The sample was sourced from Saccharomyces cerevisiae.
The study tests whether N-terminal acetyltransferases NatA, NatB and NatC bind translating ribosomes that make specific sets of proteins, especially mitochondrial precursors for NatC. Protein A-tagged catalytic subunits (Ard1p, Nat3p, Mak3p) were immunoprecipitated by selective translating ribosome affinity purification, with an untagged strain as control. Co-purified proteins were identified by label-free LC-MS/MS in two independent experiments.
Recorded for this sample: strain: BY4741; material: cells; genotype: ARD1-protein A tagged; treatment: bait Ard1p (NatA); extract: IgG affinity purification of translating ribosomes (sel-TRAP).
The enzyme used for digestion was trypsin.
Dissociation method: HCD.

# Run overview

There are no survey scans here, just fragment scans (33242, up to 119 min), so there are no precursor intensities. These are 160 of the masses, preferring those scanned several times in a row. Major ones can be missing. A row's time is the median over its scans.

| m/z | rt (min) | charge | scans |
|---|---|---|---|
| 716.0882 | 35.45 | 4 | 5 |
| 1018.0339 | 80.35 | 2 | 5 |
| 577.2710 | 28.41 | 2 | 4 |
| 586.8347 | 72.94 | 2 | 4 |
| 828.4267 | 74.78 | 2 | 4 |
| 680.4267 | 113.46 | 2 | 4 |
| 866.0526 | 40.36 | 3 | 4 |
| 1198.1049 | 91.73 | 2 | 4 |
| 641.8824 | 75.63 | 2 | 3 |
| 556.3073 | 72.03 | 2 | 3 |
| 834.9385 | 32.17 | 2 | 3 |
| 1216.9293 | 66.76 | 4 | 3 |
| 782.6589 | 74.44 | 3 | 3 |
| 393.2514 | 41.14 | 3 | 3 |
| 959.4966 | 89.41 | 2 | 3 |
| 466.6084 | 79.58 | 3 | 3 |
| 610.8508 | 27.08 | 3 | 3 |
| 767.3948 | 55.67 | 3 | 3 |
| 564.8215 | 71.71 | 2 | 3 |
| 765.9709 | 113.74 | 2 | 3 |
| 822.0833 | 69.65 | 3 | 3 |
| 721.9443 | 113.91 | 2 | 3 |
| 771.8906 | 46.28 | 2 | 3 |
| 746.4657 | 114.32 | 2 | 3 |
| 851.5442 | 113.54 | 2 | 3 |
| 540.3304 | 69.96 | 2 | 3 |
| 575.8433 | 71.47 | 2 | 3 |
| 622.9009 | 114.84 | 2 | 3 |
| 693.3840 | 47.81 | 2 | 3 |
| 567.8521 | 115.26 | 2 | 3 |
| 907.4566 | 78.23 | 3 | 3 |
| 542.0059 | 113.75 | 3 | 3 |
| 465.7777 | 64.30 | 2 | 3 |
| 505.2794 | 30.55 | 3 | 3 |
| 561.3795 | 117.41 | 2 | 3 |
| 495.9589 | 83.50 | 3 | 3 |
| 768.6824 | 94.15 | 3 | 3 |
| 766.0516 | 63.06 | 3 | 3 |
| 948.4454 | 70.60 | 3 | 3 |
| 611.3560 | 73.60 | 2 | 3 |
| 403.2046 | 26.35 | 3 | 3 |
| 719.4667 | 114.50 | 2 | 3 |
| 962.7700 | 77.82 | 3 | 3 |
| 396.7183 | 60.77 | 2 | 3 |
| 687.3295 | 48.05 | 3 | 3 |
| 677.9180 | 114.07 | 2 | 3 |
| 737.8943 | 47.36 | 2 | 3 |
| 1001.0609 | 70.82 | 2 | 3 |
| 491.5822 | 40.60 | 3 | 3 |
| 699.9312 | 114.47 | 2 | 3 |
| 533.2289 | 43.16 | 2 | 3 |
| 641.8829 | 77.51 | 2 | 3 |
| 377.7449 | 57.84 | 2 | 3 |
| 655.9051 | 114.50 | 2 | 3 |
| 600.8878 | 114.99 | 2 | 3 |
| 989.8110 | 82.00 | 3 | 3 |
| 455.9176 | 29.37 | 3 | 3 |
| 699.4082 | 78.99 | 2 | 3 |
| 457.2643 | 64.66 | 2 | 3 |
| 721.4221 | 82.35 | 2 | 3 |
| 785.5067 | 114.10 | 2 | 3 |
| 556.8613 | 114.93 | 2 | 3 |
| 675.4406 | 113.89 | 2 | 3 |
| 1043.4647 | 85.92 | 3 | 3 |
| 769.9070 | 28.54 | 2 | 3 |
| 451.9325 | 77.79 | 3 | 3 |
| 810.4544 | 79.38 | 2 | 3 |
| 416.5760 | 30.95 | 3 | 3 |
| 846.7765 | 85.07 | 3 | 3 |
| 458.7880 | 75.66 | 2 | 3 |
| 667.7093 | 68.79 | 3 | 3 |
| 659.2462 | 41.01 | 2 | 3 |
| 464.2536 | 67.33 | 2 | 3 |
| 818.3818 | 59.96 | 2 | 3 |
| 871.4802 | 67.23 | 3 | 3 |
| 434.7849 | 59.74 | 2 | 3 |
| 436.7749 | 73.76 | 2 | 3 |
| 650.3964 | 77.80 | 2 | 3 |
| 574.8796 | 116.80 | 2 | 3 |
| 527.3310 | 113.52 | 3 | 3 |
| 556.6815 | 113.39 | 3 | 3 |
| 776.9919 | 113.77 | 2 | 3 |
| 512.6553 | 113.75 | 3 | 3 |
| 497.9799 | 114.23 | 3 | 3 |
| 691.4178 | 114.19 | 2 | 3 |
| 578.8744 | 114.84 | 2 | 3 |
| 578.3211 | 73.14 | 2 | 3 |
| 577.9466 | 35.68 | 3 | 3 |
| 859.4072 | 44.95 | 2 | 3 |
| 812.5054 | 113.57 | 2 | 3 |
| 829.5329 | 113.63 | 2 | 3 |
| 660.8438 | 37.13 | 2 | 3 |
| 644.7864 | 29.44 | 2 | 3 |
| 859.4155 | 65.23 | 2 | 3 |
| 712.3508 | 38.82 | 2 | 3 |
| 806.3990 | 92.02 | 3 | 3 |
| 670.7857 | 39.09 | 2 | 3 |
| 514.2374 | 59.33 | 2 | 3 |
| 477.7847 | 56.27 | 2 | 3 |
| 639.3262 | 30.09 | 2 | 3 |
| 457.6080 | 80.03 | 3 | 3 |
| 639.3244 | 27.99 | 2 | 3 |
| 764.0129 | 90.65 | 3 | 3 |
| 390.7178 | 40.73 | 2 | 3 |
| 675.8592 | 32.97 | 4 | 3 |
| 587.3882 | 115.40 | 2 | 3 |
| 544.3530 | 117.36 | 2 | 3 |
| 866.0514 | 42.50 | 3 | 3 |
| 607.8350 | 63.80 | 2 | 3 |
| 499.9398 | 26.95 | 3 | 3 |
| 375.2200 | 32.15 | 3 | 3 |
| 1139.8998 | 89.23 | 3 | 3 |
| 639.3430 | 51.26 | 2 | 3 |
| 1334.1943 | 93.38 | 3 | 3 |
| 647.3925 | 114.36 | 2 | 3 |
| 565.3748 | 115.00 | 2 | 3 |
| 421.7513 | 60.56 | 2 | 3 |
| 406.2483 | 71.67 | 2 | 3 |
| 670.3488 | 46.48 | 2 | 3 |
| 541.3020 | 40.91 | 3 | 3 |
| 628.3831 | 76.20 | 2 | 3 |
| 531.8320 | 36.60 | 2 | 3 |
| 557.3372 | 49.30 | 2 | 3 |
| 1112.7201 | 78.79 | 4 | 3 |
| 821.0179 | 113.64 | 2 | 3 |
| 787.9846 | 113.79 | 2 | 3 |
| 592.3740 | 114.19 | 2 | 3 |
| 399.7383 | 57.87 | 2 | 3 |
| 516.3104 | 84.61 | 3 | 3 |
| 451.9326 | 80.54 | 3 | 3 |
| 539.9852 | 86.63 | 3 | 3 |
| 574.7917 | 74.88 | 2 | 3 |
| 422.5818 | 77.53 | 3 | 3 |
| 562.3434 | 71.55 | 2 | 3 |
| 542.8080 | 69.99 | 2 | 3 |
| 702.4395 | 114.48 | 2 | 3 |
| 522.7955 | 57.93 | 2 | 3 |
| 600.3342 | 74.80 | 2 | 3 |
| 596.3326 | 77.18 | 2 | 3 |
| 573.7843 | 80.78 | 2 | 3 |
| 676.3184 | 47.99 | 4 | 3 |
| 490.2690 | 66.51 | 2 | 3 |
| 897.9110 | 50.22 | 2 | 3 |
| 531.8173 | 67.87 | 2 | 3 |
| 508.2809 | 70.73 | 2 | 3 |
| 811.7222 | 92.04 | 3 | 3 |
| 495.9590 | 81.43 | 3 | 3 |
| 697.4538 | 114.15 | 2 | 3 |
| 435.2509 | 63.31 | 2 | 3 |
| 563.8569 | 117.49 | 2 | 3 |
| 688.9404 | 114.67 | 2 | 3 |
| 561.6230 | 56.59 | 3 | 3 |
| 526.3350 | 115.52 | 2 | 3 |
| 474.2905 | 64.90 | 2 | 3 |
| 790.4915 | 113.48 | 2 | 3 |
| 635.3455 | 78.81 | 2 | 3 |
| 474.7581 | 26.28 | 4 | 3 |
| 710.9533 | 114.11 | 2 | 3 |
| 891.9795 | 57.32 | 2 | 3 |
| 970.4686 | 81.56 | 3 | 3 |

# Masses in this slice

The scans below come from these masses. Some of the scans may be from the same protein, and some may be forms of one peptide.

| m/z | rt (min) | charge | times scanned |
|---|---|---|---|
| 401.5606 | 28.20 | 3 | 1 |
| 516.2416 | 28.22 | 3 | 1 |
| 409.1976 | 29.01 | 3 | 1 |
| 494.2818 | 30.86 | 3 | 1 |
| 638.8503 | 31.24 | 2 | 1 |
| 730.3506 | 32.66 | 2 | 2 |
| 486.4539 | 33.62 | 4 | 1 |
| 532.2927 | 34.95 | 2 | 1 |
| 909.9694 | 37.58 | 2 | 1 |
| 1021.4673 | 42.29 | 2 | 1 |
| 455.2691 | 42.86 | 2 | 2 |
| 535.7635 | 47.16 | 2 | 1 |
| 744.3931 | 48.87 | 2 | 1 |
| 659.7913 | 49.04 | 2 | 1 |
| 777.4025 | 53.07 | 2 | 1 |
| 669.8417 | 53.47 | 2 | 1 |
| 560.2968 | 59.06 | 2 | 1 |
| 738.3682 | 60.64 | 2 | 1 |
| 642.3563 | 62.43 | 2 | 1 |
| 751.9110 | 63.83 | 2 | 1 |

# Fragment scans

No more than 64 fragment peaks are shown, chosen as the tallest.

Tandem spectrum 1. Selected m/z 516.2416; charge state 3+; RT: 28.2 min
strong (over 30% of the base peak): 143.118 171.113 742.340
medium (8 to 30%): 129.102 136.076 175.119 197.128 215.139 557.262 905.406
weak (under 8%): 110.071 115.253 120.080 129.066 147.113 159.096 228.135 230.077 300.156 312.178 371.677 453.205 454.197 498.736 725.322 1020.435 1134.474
Peak labels:
175.119	y1 +R
312.178	y2 +H
557.262	y4 +NM
742.340	y6 +GQ
371.677	y6++
905.406	y7 +Y
453.205	y7++
1020.435	y8 +D
1134.474	y9 +N
171.113	b2 +GL
300.156	b3 +E
725.322	y6-NH3
143.118	a2
228.135	int IN
230.077	int ND
110.071	imm H
136.076	imm Y
Candidates:
1) GLEINDYGQNMHR (0.99)

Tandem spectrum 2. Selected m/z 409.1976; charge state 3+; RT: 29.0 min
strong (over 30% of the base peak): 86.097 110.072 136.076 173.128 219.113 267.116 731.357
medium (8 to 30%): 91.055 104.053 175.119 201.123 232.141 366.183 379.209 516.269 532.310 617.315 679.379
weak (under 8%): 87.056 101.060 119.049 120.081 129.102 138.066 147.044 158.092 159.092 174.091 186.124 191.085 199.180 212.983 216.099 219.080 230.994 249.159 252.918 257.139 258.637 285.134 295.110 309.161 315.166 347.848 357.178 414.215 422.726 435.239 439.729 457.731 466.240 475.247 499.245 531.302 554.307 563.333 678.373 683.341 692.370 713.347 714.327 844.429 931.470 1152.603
Peak labels:
175.119	y1 +R
232.141	y2 +G
379.209	y3 +F
516.269	y4 +H
258.637	y4++
617.315	y5 +T
309.161	y5++
731.357	y6 +N
366.183	y6++
422.726	y7++ +I
931.470	y8 +S
466.240	y8++
295.110	b2 +YM
158.092	y1-NH3
499.245	y4-NH3
713.347	y6-H2O
714.327	y6-NH3
357.178	y6-H2O++
414.215	y7-NH3++
457.731	y8-NH3++
267.116	a2
173.128	int SI-CO
191.085	int MS-CO
201.123	int SI
216.099	int NT
219.080	int MS
257.139	int HF-CO
285.134	int HF
315.166	int SIN
86.097	imm L/I
87.056	imm N
104.053	imm M
110.072	imm H
120.081	imm F
136.076	imm Y
Candidates:
1) YMSINTHFGR (0.99)

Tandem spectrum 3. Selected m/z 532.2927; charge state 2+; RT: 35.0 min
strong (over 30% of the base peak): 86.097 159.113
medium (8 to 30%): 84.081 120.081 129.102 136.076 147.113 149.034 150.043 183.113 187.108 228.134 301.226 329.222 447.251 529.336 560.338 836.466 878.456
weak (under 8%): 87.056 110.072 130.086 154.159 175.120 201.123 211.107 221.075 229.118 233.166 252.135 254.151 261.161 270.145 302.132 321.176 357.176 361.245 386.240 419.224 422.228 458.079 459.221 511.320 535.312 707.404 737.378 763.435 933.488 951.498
Peak labels:
147.113	y1 +K
447.251	y4 +SNV
560.338	y5 +L
707.404	y6 +F
228.134	b2 +LN
357.176	b3 +E
129.102	y1-H2O
130.086	y1-NH3
211.107	b2-NH3
84.081	imm K-NH3
86.097	imm L/I
87.056	imm N
120.081	imm F
Candidates:
1) LNEFLSNVK (0.99)

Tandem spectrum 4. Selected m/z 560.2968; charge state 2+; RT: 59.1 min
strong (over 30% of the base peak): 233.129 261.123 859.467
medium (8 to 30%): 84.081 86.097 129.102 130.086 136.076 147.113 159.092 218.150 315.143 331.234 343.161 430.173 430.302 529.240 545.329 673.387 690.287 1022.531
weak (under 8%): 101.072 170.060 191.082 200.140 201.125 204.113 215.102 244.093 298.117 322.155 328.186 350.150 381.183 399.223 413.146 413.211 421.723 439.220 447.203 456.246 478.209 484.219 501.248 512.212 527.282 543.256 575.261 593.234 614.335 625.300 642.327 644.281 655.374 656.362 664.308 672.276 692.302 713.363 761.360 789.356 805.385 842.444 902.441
Peak labels:
147.113	y1 +K
218.150	y2 +A
331.234	y3 +I
430.302	y4 +V
545.329	y5 +D
673.387	y6 +Q
859.467	y7 +W
1022.531	y8 +Y
261.123	b2 +PY
447.203	b3 +W
575.261	b4 +Q
690.287	b5 +D
789.356	b6 +V
902.441	b7 +I
129.102	y1-H2O
130.086	y1-NH3
200.140	y2-H2O
201.125	y2-NH3
655.374	y6-H2O
656.362	y6-NH3
842.444	y7-NH3
421.723	y7-NH3++
672.276	b5-H2O
233.129	a2
761.360	a6
215.102	int DV
244.093	int QD
315.143	int WQ
322.155	int YW-CO
328.186	int DVI
343.161	int QDV
350.150	int YW
399.223	int DVIA
430.173	int WQD
456.246	int QDVI
478.209	int YWQ
529.240	int WQDV
593.234	int YWQD
84.081	imm K-NH3
86.097	imm L/I
101.072	imm Q
136.076	imm Y
159.092	imm W
Candidates:
1) PYWQDVIAK (0.99)

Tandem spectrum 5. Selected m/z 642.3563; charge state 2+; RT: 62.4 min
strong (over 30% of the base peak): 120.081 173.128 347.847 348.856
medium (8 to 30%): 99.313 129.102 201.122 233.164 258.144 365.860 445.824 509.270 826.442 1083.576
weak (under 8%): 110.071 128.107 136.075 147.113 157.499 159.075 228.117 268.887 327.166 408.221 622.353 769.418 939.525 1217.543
Peak labels:
147.113	y1 +K
408.221	y3 +NF
509.270	y4 +T
622.353	y5 +L
769.418	y6 +F
826.442	y7 +G
939.525	y8 +L
1083.576	y10 +GS
201.122	b2 +SL
258.144	b3 +G
129.102	y1-H2O
327.166	b4-H2O
173.128	a2
120.081	imm F
Candidates:
1) SLGSLGFLTNFK (0.99)

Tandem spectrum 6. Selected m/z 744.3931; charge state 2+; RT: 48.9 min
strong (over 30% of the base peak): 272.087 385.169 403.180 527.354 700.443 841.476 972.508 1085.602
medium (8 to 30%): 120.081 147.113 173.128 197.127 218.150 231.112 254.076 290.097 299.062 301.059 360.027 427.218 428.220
Peak labels:
147.113	y1 +K
527.354	y5
841.476	y8 +ANE
972.508	y9 +M
1085.602	y10 +I
290.097	b3 +DSS
403.180	b4 +I
272.087	b3-H2O
385.169	b4-H2O
197.127	int PV
Candidates:
1) DSSIIMANEPVAIK (0.90)

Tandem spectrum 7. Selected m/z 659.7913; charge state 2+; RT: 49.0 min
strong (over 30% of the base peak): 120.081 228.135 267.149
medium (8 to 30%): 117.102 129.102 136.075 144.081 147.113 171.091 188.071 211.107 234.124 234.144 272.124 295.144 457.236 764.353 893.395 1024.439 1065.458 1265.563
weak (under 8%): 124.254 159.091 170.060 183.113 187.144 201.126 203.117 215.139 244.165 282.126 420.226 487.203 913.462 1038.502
Peak labels:
147.113	y1 +K
234.144	y2 +S
420.226	y3 +W
764.353	y6 +TQD
893.395	y7 +E
1024.439	y8 +M
295.144	b2 +FF
129.102	y1-H2O
267.149	a2
120.081	imm F
159.091	imm W
Candidates:
1) FFMETQDWSK (0.99)

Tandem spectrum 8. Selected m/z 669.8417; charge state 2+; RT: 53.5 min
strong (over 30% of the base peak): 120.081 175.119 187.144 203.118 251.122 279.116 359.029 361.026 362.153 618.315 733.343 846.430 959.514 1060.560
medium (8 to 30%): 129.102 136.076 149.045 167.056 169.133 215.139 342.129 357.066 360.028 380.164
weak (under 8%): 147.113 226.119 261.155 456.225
Peak labels:
175.119	y1 +R
618.315	y5
733.343	y6 +D
846.430	y7 +L
959.514	y8 +I
1060.560	y9 +T
279.116	b2 +FM
380.164	b3 +T
362.153	b3-H2O
251.122	a2
187.144	int TI-CO
215.139	int TI
120.081	imm F
Candidates:
1) FMTILDNSLER (0.99)

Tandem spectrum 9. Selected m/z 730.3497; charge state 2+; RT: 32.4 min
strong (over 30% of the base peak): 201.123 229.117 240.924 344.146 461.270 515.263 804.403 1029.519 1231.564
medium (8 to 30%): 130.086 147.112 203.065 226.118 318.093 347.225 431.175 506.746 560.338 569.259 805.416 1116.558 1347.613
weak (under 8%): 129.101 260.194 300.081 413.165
Peak labels:
147.112	y1 +K
260.194	y2 +I
347.225	y3 +S
461.270	y4 +N
560.338	y5 +V
804.403	y7 +DE
1029.519	y9 +PQ
515.263	y9++
1116.558	y10 +S
1231.564	y11 +D
229.117	b2 +ID
344.146	b3 +D
431.175	b4 +S
129.101	y1-H2O
130.086	y1-NH3
506.746	y9-NH3++
413.165	b4-H2O
201.123	a2
203.065	int DS
226.118	int PQ
300.081	int DDS-H2O
318.093	int DDS
569.259	int PQDEV
Candidates:
1) IDDSPQDEVNSIK (0.99)

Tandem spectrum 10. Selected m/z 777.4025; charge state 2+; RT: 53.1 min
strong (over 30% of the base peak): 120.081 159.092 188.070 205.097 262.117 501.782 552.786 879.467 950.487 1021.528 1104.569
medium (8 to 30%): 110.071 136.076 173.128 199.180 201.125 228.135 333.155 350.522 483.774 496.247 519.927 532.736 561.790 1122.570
Peak labels:
205.097	y1 +W
262.117	y2 +G
333.155	y3 +A
879.467	b8
950.487	b9 +A
1021.528	b10 +A
1122.570	b11 +T
561.790	b11++
1104.569	b11-H2O
552.786	b11-H2O++
199.180	a2
173.128	int TV-CO
201.125	int TV
228.135	int VAG
110.071	imm H
159.092	imm W
Candidates:
1) IITHEGLDAATVAGW (0.99)

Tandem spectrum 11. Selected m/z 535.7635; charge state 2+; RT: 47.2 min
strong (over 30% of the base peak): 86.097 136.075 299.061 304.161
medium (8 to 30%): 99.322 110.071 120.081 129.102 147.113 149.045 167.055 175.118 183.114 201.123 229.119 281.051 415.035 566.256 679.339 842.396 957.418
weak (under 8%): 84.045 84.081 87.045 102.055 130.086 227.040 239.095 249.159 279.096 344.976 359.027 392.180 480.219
Peak labels:
175.118	y1 +R
304.161	y2 +E
566.256	y4 +FD
679.339	y5 +L
842.396	y6 +Y
957.418	y7 +D
229.119	b2 +LD
392.180	b3 +Y
201.123	a2
279.096	int DY
84.045	imm E-H2O
86.097	imm L/I
102.055	imm E
120.081	imm F
136.075	imm Y
Candidates:
1) LDYLFDER (0.99)

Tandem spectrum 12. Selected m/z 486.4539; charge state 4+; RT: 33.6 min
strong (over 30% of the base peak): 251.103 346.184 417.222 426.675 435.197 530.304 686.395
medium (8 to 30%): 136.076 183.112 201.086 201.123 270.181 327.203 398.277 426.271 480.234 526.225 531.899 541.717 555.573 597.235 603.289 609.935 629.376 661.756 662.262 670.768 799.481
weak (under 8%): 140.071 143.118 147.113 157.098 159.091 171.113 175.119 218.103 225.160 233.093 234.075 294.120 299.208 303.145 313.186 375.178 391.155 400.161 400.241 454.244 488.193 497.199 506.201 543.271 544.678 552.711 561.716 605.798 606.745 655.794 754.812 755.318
Peak labels: none
Candidates: not identified

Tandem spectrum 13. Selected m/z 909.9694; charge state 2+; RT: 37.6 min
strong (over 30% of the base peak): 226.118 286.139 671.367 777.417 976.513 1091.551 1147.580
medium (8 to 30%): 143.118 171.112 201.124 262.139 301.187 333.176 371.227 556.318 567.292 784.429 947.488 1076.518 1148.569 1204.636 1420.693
Peak labels:
301.187	y3 +GPK
567.292	y5 +HE
777.417	y7 +PL
976.513	y9 +AQ
1091.551	y10 +D
1204.636	y11 +I
1420.693	y13 +DT
171.112	b2 +AV
286.139	b3 +D
143.118	a2
226.118	int QP
Candidates:
1) AVDIDTIDAQPLHEGPK (0.99)

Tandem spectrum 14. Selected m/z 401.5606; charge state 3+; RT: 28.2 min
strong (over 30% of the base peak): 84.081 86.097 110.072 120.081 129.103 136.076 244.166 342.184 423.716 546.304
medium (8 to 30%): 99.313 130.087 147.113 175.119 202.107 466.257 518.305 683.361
Peak labels: none
Candidates: no reliable match

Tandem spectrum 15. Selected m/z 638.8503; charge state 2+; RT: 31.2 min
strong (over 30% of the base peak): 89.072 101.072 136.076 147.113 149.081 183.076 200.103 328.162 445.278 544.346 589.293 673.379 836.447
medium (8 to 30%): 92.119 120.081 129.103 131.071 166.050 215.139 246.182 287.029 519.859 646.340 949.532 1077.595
Peak labels:
147.113	y1 +K
246.182	y2 +V
445.278	y4 +AQ
544.346	y5 +V
836.447	y7 +YE
949.532	y8 +L
1077.595	y9 +Q
200.103	b2 +AQ
328.162	b3 +Q
129.103	y1-H2O
183.076	b2-NH3
101.072	imm Q
136.076	imm Y
Candidates:
1) AQQLYEVAQVK (0.99)

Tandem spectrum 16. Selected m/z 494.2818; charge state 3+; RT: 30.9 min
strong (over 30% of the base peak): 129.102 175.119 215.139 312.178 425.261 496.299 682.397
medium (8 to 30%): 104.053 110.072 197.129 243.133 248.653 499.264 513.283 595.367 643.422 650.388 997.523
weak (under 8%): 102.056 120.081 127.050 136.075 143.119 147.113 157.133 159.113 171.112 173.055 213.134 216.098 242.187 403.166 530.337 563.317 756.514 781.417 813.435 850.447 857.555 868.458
Peak labels:
175.119	y1 +R
312.178	y2 +H
425.261	y3 +L
213.134	y3++
496.299	y4 +A
248.653	y4++
595.367	y5 +V
682.397	y6 +S
813.435	y7 +M
997.523	y9 +PS
499.264	y9++
563.317	y10++ +K
243.133	b2 +EL
650.388	b6-H2O
868.458	b8-H2O
102.056	a1
215.139	a2
143.119	int VA-CO
171.112	int VA
242.187	int LK
403.166	int PSMS
104.053	imm M
110.072	imm H
Candidates:
1) ELLKPSMSVALHR (0.99)

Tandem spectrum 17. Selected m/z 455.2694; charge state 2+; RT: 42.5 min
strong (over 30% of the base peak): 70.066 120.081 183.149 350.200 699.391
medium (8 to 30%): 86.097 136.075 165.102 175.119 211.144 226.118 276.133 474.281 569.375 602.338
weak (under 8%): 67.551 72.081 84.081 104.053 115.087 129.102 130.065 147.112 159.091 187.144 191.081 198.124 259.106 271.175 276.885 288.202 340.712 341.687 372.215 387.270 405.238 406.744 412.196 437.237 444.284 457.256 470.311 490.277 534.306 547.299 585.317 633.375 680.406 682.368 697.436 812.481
Peak labels:
175.119	y1 +R
288.202	y2 +I
474.281	y3 +W
602.338	y4 +Q
699.391	y5 +P
350.200	y5++
812.481	y6 +L
406.744	y6++
211.144	b2 +PL
271.175	y2-NH3
457.256	y3-NH3
585.317	y4-NH3
682.368	y5-NH3
341.687	y5-NH3++
183.149	a2
198.124	int PQ-CO
226.118	int PQ
412.196	int PQW
70.066	imm P
86.097	imm L/I
159.091	imm W
Candidates:
1) PLPQWIR (0.99)

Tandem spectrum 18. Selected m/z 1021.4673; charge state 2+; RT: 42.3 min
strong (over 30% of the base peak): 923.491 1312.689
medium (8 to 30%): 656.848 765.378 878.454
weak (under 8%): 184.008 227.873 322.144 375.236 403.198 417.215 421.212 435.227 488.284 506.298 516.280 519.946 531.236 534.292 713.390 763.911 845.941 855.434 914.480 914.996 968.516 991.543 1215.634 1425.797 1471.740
Peak labels: none
Candidates: no reliable match

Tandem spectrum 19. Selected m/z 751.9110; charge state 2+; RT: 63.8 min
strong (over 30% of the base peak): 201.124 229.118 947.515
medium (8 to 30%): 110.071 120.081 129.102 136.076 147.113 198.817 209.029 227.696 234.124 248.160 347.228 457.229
Peak labels:
147.113	y1 +K
248.160	y2 +T
347.228	y3 +V
947.515	y8
229.118	b2 +VE
457.229	b4 +LD
129.102	y1-H2O
201.124	a2
Candidates:
1) VELDVENLMIVTK (0.99)

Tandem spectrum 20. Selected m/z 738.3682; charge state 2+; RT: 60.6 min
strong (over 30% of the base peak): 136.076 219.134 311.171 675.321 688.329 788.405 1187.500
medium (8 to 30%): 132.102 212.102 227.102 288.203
Peak labels:
132.102	y1 +L
219.134	y2 +S
675.321	y6
788.405	y7 +L
688.329	b6
212.102	int PN
227.102	int PE
311.171	int PNV
136.076	imm Y
Candidates:
1) YVDPNVLPETESL (0.90)

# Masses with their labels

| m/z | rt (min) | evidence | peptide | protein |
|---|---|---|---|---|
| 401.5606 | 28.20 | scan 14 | no label | - |
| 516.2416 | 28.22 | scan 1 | GLEINDYGQNMHR | NMD2 |
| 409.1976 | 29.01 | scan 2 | YMSINTHFGR | YCK3 |
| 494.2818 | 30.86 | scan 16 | ELLKPSMSVALHR | RPT3 |
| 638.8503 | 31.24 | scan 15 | AQQLYEVAQVK | TRA1 |
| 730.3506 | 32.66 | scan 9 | IDDSPQDEVNSIK | VBA4 |
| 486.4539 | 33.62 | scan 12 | no label | - |
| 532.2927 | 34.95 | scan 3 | LNEFLSNVK | BUD2 |
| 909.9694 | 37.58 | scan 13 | AVDIDTIDAQPLHEGPK | VBA4 |
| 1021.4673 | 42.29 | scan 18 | no label | - |
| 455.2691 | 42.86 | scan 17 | PLPQWIR | RPL39 |
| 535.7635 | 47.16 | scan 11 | LDYLFDER | TRA1 |
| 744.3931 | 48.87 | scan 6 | DSSIIMANEPVAIK | YCK3 |
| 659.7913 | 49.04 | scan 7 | FFMETQDWSK | NMD2 |
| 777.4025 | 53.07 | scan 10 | IITHEGLDAATVAGW | TIF34 |
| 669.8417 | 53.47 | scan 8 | FMTILDNSLER | TRA1 |
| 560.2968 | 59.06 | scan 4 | PYWQDVIAK | GPM1 |
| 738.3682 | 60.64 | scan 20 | YVDPNVLPETESL | GPM1 |
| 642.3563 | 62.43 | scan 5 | SLGSLGFLTNFK | UTR1 |
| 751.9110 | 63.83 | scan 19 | VELDVENLMIVTK | UTR1 |

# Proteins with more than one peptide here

- Scans 1 and 7: 2 peptides of Nonsense-mediated mRNA decay protein 2 (NMD2, P38798). These scans cover residues 416-425 and 661-673 of its 1089 residues.
- Scans 2 and 6: 2 peptides of Casein kinase I homolog 3 (YCK3, P39962). These scans cover residues 47-60 and 219-228 of its 524 residues.
- Scans 4 and 20: 2 peptides of Phosphoglycerate mutase 1 (GPM1, P00950). These scans cover residues 140-152 and 161-169 of its 247 residues.
- Scans 5 and 19: 2 peptides of NAD(+) kinase (UTR1, P21373). These scans cover residues 123-135 and 234-245 of its 530 residues.
- Scans 8, 11 and 15: 3 peptides of SAGA complex/NuA4 acetyltransferase complex subunit TRA1 (TRA1, P38811). These scans cover residues 367-374, 2435-2445 and 2703-2713 of its 3744 residues.
- Scans 9 and 13: 2 peptides of Vacuolar basic amino acid transporter 4 (VBA4, Q04602). These scans cover residues 79-108 of its 768 residues.